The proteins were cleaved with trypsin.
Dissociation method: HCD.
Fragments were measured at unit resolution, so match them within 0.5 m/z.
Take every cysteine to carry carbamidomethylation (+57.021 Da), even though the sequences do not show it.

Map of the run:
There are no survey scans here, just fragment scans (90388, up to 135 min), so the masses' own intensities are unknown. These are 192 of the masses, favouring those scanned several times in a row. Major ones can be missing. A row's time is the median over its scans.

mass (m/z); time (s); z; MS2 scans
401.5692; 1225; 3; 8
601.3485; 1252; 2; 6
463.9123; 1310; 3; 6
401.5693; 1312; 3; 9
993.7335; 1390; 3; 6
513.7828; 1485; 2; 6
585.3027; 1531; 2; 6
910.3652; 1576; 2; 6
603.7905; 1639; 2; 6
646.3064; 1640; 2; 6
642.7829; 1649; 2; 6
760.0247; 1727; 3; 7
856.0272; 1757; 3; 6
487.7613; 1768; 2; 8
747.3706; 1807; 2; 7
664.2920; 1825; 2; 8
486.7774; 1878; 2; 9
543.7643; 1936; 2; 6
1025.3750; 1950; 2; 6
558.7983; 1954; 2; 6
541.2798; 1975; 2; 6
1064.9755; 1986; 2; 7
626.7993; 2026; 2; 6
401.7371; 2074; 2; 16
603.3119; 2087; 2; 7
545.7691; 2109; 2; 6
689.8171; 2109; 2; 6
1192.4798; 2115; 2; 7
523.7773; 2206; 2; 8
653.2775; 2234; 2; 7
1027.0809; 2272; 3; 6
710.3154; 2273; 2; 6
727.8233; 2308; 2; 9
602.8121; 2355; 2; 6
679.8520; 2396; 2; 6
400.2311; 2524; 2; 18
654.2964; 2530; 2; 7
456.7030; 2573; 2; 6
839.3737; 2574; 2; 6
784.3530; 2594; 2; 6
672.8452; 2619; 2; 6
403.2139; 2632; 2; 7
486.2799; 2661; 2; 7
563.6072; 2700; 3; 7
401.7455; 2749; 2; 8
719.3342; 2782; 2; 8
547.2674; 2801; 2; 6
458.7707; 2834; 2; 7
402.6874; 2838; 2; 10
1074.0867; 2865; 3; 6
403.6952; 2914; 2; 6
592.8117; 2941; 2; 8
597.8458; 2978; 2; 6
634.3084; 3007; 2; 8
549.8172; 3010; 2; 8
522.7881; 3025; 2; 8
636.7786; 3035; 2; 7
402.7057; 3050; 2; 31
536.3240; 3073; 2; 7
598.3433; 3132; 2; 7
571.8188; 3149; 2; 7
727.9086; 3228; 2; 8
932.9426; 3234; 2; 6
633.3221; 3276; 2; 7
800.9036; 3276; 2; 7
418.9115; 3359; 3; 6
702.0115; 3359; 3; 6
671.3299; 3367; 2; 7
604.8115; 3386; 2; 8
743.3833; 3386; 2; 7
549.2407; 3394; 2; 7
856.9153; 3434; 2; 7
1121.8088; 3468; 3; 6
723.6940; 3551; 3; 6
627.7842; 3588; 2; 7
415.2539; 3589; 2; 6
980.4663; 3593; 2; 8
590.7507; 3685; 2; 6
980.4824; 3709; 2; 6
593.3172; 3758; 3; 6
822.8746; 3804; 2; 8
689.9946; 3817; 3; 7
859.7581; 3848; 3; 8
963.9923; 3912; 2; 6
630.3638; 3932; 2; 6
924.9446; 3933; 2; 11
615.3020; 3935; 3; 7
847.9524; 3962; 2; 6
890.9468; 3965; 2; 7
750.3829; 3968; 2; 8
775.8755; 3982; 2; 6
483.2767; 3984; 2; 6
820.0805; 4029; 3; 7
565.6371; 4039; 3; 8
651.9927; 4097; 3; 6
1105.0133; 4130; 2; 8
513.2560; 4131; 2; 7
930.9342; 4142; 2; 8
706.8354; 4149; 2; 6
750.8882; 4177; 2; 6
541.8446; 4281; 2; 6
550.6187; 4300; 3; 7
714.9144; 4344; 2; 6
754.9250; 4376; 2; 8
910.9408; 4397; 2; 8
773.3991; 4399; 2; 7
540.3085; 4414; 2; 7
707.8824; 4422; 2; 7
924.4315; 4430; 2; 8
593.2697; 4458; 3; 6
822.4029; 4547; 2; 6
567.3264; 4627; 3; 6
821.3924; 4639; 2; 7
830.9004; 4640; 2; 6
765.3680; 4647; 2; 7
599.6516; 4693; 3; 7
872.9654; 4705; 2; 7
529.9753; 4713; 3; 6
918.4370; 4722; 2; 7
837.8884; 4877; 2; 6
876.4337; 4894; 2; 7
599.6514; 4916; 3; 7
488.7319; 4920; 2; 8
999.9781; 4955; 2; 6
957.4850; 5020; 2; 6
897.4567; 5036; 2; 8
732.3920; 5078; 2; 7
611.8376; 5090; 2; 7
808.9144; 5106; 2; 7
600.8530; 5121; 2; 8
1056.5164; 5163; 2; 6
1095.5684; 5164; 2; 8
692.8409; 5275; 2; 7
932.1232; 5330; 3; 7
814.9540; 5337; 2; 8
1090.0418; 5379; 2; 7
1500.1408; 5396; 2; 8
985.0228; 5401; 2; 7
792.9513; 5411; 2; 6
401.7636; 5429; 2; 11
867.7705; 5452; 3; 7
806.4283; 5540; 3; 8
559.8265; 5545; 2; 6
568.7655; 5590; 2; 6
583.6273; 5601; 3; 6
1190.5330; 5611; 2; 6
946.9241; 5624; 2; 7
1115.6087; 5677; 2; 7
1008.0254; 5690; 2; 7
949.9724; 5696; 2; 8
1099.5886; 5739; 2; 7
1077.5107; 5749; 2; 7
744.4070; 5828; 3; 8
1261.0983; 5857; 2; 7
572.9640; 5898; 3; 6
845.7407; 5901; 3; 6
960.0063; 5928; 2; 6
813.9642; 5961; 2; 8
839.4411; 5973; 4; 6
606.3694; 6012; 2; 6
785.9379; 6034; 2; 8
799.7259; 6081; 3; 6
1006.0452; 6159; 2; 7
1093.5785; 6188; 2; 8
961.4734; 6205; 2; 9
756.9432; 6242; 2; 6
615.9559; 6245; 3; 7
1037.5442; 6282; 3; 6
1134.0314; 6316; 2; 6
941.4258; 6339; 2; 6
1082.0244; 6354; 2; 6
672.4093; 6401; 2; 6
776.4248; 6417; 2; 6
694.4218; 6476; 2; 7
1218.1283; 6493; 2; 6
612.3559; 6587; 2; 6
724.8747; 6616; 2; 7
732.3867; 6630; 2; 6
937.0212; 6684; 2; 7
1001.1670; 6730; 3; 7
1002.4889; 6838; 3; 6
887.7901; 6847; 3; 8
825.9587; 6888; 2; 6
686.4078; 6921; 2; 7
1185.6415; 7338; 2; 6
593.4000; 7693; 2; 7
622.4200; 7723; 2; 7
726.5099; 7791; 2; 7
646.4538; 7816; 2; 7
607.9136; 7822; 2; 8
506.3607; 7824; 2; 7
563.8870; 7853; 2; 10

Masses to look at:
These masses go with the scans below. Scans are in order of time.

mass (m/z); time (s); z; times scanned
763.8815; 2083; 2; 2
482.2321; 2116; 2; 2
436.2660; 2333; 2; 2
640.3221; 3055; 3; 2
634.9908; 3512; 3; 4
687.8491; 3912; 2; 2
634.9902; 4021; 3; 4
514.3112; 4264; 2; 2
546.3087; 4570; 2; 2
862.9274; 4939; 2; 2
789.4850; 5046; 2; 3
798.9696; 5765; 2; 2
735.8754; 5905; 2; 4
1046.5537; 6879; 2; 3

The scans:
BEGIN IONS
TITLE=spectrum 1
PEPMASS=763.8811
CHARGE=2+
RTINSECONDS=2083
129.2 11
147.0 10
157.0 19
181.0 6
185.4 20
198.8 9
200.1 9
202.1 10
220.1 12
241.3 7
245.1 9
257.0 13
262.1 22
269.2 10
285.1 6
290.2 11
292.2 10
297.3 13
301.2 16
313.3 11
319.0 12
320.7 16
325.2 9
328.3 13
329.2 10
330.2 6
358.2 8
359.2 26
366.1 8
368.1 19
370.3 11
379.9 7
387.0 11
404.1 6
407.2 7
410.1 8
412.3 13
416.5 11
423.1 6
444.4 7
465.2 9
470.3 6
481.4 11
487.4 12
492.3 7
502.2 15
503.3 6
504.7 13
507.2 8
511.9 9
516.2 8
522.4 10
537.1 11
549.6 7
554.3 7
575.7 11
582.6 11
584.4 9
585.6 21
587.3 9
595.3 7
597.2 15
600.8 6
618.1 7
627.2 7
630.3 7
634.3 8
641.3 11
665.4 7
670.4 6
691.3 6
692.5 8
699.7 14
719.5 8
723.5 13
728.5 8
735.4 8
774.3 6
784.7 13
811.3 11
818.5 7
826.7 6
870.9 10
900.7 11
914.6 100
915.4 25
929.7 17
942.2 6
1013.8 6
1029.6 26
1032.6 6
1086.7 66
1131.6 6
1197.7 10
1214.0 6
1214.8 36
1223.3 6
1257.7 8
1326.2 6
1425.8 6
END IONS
Fragment assignments:
ion	m/z
y3 +LAR	359.2
y4 +G	416.5
y5 +A	487.4
y9	914.6
y10 +D	1029.6
y11 +G	1086.7
y12 +Q	1214.8
b2 +IA	185.4
b3 +Q	313.3
y6-NH3	584.4
y12-NH3	1197.7
b5-NH3	481.4
b6-H2O	595.3
b7-H2O	692.5
Possible peptides:
  IAQQGDPDTNAGLAR, 99%

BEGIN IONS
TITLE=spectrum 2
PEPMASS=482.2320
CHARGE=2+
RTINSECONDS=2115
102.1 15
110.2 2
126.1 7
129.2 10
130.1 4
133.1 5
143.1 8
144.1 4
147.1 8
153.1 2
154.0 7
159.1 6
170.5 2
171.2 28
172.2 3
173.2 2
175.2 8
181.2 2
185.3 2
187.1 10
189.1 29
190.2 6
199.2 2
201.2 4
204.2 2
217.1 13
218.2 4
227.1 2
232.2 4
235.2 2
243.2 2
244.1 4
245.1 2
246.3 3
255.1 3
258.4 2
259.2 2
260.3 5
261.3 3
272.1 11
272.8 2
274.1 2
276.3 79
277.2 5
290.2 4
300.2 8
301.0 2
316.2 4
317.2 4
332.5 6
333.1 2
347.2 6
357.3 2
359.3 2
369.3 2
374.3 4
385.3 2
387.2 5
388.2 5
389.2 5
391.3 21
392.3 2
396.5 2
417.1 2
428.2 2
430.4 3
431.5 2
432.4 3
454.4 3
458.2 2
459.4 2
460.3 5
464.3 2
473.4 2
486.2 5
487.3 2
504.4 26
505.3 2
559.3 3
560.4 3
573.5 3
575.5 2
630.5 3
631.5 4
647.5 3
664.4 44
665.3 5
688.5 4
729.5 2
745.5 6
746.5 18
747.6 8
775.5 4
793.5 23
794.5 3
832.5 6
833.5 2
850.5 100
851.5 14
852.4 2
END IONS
Fragment assignments:
ion	m/z
y1 +R	175.2
y2 +T	276.3
y3 +D	391.3
y4 +L	504.4
y5 +C	664.4
y6 +E	793.5
y7 +G	850.5
b2 +LG	171.2
b3 +E	300.2
b4 +C	460.3
b5 +L	573.5
b6 +D	688.5
y3-NH3	374.3
y6-H2O	775.5
y7-H2O	832.5
a2	143.1
a3	272.1
y3 iso1	392.3
y4 iso1	505.3
y5 iso1	665.3
y6 iso1	794.5
y7 iso1	851.5
Possible peptides:
  LGECLDTR, 99%

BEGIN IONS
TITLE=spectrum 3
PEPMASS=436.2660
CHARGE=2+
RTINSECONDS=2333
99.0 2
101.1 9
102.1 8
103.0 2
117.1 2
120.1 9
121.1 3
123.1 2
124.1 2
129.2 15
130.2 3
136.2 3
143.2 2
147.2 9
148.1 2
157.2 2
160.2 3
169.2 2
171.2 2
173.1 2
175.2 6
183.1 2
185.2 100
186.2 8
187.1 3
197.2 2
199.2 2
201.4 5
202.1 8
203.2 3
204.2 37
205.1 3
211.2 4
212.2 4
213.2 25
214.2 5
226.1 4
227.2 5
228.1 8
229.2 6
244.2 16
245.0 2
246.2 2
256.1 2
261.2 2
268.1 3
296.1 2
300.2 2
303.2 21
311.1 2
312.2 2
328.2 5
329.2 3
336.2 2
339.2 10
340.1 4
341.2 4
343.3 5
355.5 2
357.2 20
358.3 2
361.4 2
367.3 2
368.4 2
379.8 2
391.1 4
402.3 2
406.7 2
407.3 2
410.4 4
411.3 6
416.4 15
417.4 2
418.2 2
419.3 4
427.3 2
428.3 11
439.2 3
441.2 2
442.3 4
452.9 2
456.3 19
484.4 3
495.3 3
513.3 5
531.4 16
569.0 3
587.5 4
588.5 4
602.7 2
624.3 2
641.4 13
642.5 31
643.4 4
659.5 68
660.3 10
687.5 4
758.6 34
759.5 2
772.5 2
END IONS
Fragment assignments:
ion	m/z
y1 +K	147.2
y2 +G	204.2
y3 +V	303.2
y4 +L	416.4
y5 +D	531.4
y6 +Q	659.5
y7 +V	758.6
b2 +IV	213.2
b3 +Q	341.2
b4 +D	456.3
y1-H2O	129.2
y5-H2O	513.3
y6-H2O	641.4
y6-NH3	642.5
b4-NH3	439.2
a2	185.2
y4 iso1	417.4
y6-NH3 iso1	643.4
y6 iso1	660.3
y7 iso1	759.5
Possible peptides:
  IVQDLVGK, 99%

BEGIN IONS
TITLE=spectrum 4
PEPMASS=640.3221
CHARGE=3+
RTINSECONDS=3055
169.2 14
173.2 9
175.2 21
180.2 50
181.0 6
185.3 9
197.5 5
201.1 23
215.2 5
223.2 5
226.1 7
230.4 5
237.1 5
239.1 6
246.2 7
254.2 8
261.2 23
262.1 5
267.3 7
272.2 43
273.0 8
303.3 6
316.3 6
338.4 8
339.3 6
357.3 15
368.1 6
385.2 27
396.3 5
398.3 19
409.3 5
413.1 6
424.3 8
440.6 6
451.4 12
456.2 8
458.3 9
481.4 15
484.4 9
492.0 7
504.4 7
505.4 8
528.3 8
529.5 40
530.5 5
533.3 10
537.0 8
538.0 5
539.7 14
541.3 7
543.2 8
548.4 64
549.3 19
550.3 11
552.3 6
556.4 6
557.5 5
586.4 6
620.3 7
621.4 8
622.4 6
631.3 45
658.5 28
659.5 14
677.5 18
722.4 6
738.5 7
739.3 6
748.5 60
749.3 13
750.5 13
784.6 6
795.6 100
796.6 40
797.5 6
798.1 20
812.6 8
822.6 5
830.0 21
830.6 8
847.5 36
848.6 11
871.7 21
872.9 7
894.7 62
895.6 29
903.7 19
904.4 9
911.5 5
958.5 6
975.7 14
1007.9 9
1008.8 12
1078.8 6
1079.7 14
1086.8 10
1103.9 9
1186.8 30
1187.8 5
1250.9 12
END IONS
Fragment assignments:
ion	m/z
y1 +R	175.2
y3 +YI	451.4
y4 +P	548.4
y6 +AE	748.5
y7 +V	847.5
y7 2+	424.3
y8 +Q	975.7
y9 2+ +Q	552.3
y14 2+	830.0
y15 2+ +M(ox)	903.7
b2 +IM(ox)	261.2
b9 2+	537.0
b10 2+ +V	586.4
y15-H2O 2+	894.7
y5 or b12-H2O 2+	677.5
y4 iso1	549.3
y6 iso1	749.3
y7 iso1	848.6
Possible peptides:
  IM(ox)SAIHM(ox)QQVAEPYIR, 99%

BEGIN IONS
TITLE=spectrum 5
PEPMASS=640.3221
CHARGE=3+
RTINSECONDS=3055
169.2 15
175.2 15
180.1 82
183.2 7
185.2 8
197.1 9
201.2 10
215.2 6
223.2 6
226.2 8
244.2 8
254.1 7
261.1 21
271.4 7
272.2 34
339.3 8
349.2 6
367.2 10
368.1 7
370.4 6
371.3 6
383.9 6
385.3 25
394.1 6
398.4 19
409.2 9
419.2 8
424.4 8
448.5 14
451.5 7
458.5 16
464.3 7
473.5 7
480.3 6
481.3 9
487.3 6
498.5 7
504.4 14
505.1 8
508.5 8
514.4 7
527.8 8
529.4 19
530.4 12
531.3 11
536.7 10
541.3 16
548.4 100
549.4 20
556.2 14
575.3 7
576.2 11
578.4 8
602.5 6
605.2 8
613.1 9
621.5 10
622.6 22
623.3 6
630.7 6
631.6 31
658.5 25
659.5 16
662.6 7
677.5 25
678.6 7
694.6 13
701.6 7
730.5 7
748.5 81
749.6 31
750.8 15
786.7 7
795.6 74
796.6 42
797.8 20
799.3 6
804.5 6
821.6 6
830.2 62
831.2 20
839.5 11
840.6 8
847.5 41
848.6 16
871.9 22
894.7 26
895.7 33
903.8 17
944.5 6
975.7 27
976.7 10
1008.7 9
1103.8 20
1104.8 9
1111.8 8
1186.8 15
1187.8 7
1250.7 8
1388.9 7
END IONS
The same precursor as scan 4 and at about the same time. The peaks in common include that scan's y3, y4, y6, y7, y7 2+, y8, y14 2+ and y15 2+.
Fragment assignments:
ion	m/z
y1 +R	175.2
y3 +YI	451.5
y3 2+	226.2
y4 +P	548.4
y5 +E	677.5
y5 2+	339.3
y6 +A	748.5
y7 +V	847.5
y7 2+	424.4
y8 +Q	975.7
y9 +Q	1103.8
y10 +M(ox)	1250.7
y11 2+ +H	694.6
y12 2+ +I	750.8
y13 2+ +A	786.7
y14 2+ +S	830.2
y15 2+ +M(ox)	903.8
b2 +IM(ox)	261.1
b4 +SA	419.2
b8	944.5
b9 2+ +Q	536.7
y6-H2O	730.5
y15-H2O 2+	894.7
b5-H2O	514.4
b11-H2O 2+	613.1
a5	504.4
y4 iso1	549.4
y5 iso1	678.6
y6 iso1	749.6
y7 iso1	848.6
y8 iso1	976.7
y9 iso1	1104.8
Possible peptides:
  IM(ox)SAIHM(ox)QQVAEPYIR, 99%

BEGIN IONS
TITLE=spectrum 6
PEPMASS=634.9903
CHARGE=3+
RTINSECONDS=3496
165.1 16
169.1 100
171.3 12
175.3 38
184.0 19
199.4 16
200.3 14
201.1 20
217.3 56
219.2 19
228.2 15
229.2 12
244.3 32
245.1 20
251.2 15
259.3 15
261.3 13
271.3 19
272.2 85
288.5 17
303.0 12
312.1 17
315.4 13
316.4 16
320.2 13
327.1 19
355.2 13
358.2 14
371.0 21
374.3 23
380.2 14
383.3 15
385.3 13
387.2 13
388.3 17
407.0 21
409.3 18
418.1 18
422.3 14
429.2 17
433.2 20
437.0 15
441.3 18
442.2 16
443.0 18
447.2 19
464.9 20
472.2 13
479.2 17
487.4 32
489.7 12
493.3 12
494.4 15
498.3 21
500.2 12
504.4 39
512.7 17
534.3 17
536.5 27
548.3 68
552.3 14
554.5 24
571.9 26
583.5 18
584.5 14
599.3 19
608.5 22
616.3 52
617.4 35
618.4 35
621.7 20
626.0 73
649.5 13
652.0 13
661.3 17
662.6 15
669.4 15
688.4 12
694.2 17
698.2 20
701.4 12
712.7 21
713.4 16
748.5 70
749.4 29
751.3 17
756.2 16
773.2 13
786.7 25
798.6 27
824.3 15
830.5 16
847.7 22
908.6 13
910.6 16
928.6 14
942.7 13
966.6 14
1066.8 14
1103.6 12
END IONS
Compared with scan 4, this peptide measures about 16.00 Da lighter. Shared peaks include that scan's y1, y4, y6 and y7.
Fragment assignments:
ion	m/z
y1 +R	175.3
y2 +I	288.5
y4 +PY	548.3
y6 +AE	748.5
y7 +V	847.7
y9 +QQ	1103.6
y10 2+ +M(ox)	626.0
y12 2+ +IH	751.3
y13 2+ +A	786.7
b8	928.6
b8 2+	464.9
b4-H2O	385.3
b5-H2O	498.3
a2	217.3
y6 iso1	749.4
Possible peptides:
  IMSAIHM(ox)QQVAEPYIR, 95%

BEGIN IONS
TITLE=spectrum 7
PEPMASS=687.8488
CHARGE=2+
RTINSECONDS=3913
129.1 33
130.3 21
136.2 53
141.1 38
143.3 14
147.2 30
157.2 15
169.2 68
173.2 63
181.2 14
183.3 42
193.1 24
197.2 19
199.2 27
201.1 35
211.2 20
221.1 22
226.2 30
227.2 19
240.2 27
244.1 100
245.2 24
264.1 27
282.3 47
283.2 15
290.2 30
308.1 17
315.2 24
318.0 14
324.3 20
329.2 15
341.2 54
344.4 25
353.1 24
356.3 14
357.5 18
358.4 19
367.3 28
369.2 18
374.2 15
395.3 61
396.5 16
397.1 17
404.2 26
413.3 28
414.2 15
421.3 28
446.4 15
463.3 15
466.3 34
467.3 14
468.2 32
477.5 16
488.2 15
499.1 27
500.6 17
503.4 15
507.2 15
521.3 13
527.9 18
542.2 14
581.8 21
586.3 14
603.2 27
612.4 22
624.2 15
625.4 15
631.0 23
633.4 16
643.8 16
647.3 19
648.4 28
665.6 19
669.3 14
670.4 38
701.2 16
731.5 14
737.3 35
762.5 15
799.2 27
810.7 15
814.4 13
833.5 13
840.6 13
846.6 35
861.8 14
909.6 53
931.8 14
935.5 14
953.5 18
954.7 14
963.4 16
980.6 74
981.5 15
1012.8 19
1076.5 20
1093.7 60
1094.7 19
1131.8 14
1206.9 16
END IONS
Fragment assignments:
ion	m/z
y1 +K	147.2
y2 +P	244.1
y6	647.3
y6 2+	324.3
y7 +D	762.5
y8 +F	909.6
y9 +A	980.6
y10 +L	1093.7
b2 +AP	169.2
b3 +L	282.3
b4 +L	395.3
b5 +A	466.3
y1-H2O	129.1
y2-H2O	226.2
b3-H2O	264.1
a2	141.1
a4	367.3
b4 iso1	396.5
b5 iso1	467.3
y9 iso1	981.5
y10 iso1	1094.7
Possible peptides:
  APLLAFDSSNDPK, 99%

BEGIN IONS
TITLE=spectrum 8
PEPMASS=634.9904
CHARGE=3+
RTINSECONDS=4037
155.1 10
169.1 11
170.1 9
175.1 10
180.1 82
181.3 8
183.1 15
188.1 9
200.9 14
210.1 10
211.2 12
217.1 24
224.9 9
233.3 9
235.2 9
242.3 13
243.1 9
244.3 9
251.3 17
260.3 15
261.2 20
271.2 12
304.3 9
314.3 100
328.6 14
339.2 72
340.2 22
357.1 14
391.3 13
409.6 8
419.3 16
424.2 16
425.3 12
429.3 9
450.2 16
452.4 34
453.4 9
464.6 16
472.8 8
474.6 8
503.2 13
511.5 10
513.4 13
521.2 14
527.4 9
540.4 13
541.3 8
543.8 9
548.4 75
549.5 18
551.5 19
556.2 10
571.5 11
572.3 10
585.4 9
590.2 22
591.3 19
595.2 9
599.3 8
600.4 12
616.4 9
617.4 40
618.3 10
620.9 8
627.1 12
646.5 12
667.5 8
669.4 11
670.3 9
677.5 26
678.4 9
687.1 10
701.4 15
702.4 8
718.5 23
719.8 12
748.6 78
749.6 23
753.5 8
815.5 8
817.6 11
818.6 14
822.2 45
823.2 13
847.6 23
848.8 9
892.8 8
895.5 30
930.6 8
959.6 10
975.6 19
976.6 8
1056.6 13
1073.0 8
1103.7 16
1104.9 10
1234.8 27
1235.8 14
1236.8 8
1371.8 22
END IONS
The same precursor as scan 6, but 9 min later. A modification may sit on another residue here, which would move the fragments between the two sites. The peaks in common include scan 6's y4, y6, y7 and y9.
Fragment assignments:
ion	m/z
y4	548.4
y5 +E	677.5
y5 2+	339.2
y6 +A	748.6
y7 +V	847.6
y8 +Q	975.6
y9 +Q	1103.7
y10 +M	1234.8
y10 2+	617.4
y11 +H	1371.8
y14 2+ +SAI	822.2
y15 2+ +M(ox)	895.5
b2 +IM(ox)	261.2
b4 +SA	419.3
b6 +IH	669.4
b9 +MQQ	1056.6
a2	233.3
a4	391.3
y4 iso1	549.5
y6 iso1	749.6
y8 iso1	976.6
y9 iso1	1104.9
y10 iso1	1235.8
Possible peptides:
  IM(ox)SAIHMQQVAEPYIR, 99%

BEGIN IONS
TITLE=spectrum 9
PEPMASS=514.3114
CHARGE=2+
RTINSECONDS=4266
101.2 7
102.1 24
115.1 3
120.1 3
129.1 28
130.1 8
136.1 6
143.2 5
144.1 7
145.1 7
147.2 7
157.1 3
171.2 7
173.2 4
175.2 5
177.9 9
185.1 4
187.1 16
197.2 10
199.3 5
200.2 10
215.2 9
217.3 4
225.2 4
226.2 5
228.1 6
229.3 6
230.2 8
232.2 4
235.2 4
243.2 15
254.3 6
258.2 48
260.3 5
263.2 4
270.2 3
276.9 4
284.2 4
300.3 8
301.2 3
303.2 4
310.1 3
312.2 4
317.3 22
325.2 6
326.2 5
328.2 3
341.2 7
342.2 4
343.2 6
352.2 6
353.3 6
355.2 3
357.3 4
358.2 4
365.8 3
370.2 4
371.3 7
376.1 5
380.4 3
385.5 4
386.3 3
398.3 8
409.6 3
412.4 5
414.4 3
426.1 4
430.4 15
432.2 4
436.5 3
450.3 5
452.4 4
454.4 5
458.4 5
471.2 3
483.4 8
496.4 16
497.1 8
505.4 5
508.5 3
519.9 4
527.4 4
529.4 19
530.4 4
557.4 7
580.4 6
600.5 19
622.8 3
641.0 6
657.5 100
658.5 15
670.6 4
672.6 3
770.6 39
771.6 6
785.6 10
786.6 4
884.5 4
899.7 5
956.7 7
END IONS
Fragment assignments:
ion	m/z
y1 +K	147.2
y2 +L	260.3
y3 +G	317.3
y4 +I	430.4
y5 +V	529.4
y6 +A	600.5
y7 +G	657.5
y8 +L	770.6
y9 +E	899.7
y10 +G	956.7
b2 +AG	129.1
b3 +E	258.2
b4 +L	371.3
y2-NH3	243.2
y3-NH3	300.3
b7-H2O	580.4
a2	101.2
a3	230.2
y5 iso1	530.4
y7 iso1	658.5
y8 iso1	771.6
Possible peptides:
  AGELGAVIGLK, 99%

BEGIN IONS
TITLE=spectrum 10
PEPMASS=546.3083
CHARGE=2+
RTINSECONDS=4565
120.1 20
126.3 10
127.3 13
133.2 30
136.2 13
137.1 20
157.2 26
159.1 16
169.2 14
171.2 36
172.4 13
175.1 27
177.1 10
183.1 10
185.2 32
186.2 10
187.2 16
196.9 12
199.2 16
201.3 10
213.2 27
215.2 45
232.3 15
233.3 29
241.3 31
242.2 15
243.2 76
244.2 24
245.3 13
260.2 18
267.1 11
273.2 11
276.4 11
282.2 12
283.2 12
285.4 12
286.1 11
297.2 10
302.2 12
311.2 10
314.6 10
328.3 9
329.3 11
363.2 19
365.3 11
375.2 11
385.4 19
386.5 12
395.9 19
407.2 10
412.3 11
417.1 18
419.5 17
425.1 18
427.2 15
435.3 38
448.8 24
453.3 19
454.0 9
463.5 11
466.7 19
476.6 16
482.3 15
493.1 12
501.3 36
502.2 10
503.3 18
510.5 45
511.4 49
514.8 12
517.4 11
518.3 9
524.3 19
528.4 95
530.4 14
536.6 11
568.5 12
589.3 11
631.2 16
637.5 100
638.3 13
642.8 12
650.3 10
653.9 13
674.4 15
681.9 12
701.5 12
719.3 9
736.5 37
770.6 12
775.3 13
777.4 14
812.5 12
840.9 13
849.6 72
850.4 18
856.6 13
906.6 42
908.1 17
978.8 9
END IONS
Fragment assignments:
ion	m/z
y1 +R	175.1
y3 +YD	453.3
y4 +A	524.3
y5 +L	637.5
y6 +V	736.5
y7 +L	849.6
y8 +E	978.8
b2 +LE	243.2
b5 +LVL	568.5
y1-H2O	157.2
a2	215.2
a3	328.3
Y immonium	136.2
y5 iso1	638.3
Possible peptides:
  LELVLAYDR, 99%

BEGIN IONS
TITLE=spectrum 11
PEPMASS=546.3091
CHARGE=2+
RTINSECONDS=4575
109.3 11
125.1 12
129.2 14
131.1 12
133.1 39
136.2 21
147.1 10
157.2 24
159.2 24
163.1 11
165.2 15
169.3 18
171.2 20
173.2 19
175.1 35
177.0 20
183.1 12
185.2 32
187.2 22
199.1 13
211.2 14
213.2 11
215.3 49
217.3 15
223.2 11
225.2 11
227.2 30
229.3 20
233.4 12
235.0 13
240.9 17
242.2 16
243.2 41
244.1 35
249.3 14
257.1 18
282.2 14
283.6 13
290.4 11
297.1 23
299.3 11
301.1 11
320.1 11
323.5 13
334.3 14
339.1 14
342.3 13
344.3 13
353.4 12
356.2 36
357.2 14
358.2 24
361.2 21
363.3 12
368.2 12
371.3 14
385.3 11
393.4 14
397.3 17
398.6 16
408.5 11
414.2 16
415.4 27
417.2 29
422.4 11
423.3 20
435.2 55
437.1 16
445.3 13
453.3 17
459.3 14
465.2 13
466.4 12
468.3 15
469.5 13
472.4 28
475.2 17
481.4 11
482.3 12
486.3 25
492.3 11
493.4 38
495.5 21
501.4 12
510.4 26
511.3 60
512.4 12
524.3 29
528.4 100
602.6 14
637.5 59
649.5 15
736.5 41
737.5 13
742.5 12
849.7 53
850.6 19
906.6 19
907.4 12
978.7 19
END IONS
The same precursor as scan 10 and at about the same time. The peaks in common include that scan's b2, y1, y3, y4, y5, y6, y7 and y8.
Fragment assignments:
ion	m/z
y1 +R	175.1
y2 +D	290.4
y3 +Y	453.3
y4 +A	524.3
y5 +L	637.5
y6 +V	736.5
y7 +L	849.7
y8 +E	978.7
b2 +LE	243.2
b3 +L	356.2
y1-H2O	157.2
b2-H2O	225.2
a2	215.3
Y immonium	136.2
y6 iso1	737.5
y7 iso1	850.6
Possible peptides:
  LELVLAYDR, 99%

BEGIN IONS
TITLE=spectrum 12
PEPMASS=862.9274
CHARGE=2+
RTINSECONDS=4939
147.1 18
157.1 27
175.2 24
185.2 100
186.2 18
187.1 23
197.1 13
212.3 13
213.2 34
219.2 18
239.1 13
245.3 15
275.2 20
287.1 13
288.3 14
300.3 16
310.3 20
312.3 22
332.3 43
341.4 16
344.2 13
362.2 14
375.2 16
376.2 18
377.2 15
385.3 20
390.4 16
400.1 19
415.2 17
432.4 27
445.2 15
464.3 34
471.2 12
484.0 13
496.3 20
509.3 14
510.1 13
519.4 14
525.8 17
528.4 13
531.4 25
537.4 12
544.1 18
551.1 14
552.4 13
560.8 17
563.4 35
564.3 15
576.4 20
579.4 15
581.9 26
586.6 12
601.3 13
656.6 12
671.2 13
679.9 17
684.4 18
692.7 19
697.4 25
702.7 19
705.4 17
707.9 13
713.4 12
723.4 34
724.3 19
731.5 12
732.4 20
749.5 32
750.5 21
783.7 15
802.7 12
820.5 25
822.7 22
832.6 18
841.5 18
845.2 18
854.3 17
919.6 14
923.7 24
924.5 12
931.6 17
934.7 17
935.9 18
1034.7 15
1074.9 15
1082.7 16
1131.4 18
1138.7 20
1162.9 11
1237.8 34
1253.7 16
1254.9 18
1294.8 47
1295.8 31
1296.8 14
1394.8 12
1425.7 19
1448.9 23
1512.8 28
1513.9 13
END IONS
Fragment assignments:
ion	m/z
y1 +K	147.1
y3 +AG	275.2
y4 +D	390.4
y5 +E	519.4
y6 +G	576.4
y7 +F	723.4
y8 +V	822.7
y9 +T	923.7
y12 +GEQ	1237.8
y13 +G	1294.8
y14 2+ +V	697.4
b2 +AL	185.2
b3 +F	332.3
b8	802.7
y7-H2O	705.4
y10-NH3	1034.7
b7-H2O	656.6
precursor-H2O 2+	854.3
y7 iso1	724.3
y9 iso1	924.5
y13 iso1	1295.8
Possible peptides:
  ALFVGGEQTVFGEDAGK, 99%

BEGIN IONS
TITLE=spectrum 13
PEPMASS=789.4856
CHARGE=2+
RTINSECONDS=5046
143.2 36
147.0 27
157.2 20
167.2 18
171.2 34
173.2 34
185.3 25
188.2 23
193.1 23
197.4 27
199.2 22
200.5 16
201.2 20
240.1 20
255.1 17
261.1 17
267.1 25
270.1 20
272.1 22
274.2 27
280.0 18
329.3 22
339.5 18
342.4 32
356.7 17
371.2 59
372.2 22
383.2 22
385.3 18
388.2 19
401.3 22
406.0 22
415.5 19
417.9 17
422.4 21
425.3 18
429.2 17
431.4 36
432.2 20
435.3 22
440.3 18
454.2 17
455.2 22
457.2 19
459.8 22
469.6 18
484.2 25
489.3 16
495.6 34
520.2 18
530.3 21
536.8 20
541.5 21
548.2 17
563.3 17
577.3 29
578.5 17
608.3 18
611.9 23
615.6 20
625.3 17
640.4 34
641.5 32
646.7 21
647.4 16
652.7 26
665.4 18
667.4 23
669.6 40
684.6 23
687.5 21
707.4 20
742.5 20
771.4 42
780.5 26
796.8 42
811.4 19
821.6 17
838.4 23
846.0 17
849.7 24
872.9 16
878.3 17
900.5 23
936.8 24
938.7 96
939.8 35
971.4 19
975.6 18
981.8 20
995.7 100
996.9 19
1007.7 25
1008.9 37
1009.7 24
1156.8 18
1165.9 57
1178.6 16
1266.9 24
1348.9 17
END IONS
Fragment assignments:
ion	m/z
y5	431.4
y8 +TPI	742.5
y10 +PV	938.7
y11 +G	995.7
y13 +GL	1165.9
y14 +T	1266.9
b2 +VV	199.2
b7	640.4
a2	171.2
precursor-H2O 2+	780.5
y10 iso1	939.8
y11 iso1	996.9
Possible peptides:
  VVITGLGPVTPIGVGAK, 99%

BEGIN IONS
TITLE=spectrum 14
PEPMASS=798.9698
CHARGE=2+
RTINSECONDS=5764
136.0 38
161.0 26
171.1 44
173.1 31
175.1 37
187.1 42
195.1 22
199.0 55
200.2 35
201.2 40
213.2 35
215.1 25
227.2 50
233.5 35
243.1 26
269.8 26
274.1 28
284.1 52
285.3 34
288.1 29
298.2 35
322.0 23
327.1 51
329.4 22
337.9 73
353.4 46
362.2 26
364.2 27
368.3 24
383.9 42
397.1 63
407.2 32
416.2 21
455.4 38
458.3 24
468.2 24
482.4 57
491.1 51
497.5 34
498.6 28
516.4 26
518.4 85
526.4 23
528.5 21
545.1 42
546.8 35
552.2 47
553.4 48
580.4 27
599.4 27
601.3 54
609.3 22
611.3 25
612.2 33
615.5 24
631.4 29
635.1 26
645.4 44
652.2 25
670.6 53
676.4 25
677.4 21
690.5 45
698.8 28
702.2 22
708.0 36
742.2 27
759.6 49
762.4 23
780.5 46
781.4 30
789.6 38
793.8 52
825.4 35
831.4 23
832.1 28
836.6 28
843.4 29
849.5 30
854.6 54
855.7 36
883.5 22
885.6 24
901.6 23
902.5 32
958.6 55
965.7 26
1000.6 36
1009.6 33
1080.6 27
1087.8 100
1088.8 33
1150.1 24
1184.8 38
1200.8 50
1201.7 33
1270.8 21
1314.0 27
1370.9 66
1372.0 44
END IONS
Fragment assignments:
ion	m/z
y1 +R	175.1
y2 +I	288.1
y4 +TE	518.4
y5 +I	631.4
y6 +Q	759.6
y8 +AQ	958.6
y9 +E	1087.8
y10 +L	1200.8
y11 +L	1314.0
y12 +G	1370.9
b2 +II	227.2
b3 +G	284.1
y9 iso1	1088.8
y10 iso1	1201.7
y12 iso1	1372.0
Possible peptides:
  IIGLLEAQQITEIR, 99%

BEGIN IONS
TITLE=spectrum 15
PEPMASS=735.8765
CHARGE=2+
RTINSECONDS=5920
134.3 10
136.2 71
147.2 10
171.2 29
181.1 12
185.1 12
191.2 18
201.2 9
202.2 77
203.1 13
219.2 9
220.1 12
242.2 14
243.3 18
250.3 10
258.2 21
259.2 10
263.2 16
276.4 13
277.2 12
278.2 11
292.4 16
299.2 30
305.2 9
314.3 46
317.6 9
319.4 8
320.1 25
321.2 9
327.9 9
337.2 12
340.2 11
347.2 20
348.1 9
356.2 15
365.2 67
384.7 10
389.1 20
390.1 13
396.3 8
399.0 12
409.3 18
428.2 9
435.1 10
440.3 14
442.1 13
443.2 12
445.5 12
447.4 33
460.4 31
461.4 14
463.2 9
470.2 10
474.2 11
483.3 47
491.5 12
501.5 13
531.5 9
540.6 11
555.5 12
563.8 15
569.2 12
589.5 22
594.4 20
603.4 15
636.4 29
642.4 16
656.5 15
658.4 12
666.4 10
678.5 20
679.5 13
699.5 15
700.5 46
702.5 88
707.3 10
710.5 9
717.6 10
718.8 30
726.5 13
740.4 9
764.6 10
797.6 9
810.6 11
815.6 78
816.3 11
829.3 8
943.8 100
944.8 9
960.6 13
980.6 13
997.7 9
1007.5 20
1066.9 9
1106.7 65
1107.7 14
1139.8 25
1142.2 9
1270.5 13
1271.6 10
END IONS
Fragment assignments:
ion	m/z
y1 +K	147.2
y2 +E	276.4
y4 +AI	460.4
y5 +E	589.5
y6 +L	702.5
y7 +I	815.6
y8 +Q	943.8
y9 +Y	1106.7
b2 +SN	202.2
b3 +Y	365.2
b5 +YQ	656.5
y2-H2O	258.2
y7-H2O	797.6
b2-NH3	185.1
b3-H2O	347.2
a3	337.2
Y immonium	136.2
y8 iso1	944.8
y9 iso1	1107.7
Possible peptides:
  SNYYQILEAIEK, 99%

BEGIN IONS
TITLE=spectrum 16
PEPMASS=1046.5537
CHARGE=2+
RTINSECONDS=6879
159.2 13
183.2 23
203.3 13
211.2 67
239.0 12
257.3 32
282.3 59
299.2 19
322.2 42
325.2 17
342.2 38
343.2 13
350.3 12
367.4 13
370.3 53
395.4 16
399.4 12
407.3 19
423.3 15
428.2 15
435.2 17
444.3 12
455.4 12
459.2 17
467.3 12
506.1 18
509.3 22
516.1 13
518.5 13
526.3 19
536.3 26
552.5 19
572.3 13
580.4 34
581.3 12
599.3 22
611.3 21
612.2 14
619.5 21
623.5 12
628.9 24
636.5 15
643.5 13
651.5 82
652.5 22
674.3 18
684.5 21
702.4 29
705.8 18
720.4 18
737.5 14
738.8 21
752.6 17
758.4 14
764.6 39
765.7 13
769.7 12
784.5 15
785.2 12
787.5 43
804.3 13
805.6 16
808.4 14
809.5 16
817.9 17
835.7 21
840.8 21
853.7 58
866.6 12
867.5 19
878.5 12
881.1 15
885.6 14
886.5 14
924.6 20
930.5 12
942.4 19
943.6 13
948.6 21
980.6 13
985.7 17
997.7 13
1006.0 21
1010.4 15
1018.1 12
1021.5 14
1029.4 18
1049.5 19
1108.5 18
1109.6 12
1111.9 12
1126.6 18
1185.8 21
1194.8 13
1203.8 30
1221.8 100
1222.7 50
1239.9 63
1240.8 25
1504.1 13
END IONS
Fragment assignments:
ion	m/z
y2 +LA	203.3
y6	459.2
y7 +L	572.3
y8 +A	643.5
y10 +PL	853.7
b2 +SA	159.2
b3 +Y	322.2
b4 +L	435.2
b5 +T	536.3
b8 +TTM(ox)	885.6
b9 +G	942.4
b11 +PS	1126.6
b12 +I	1239.9
y10-H2O	835.7
b5-H2O	518.5
b6-H2O	619.5
b7-H2O	720.4
b8-H2O	867.5
b9-H2O	924.6
b10-H2O	1021.5
b12-H2O	1221.8
b9 iso1	943.6
b12-H2O iso1	1222.7
b12 iso1	1240.8
Possible peptides:
  SAYLTTTM(ox)GPSIPLALGGAALA, 99%

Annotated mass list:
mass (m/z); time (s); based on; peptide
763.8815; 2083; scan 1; IAQQGDPDTNAGLAR
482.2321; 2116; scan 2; LGECLDTR
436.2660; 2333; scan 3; IVQDLVGK
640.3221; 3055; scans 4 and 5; IM(ox)SAIHM(ox)QQVAEPYIR
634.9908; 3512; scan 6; IMSAIHM(ox)QQVAEPYIR
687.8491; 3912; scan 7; APLLAFDSSNDPK
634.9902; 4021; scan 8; IM(ox)SAIHMQQVAEPYIR
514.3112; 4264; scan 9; AGELGAVIGLK
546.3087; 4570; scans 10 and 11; LELVLAYDR
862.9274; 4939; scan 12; ALFVGGEQTVFGEDAGK
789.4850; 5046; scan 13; VVITGLGPVTPIGVGAK
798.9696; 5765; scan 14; IIGLLEAQQITEIR
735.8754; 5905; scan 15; SNYYQILEAIEK
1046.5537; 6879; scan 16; SAYLTTTM(ox)GPSIPLALGGAALA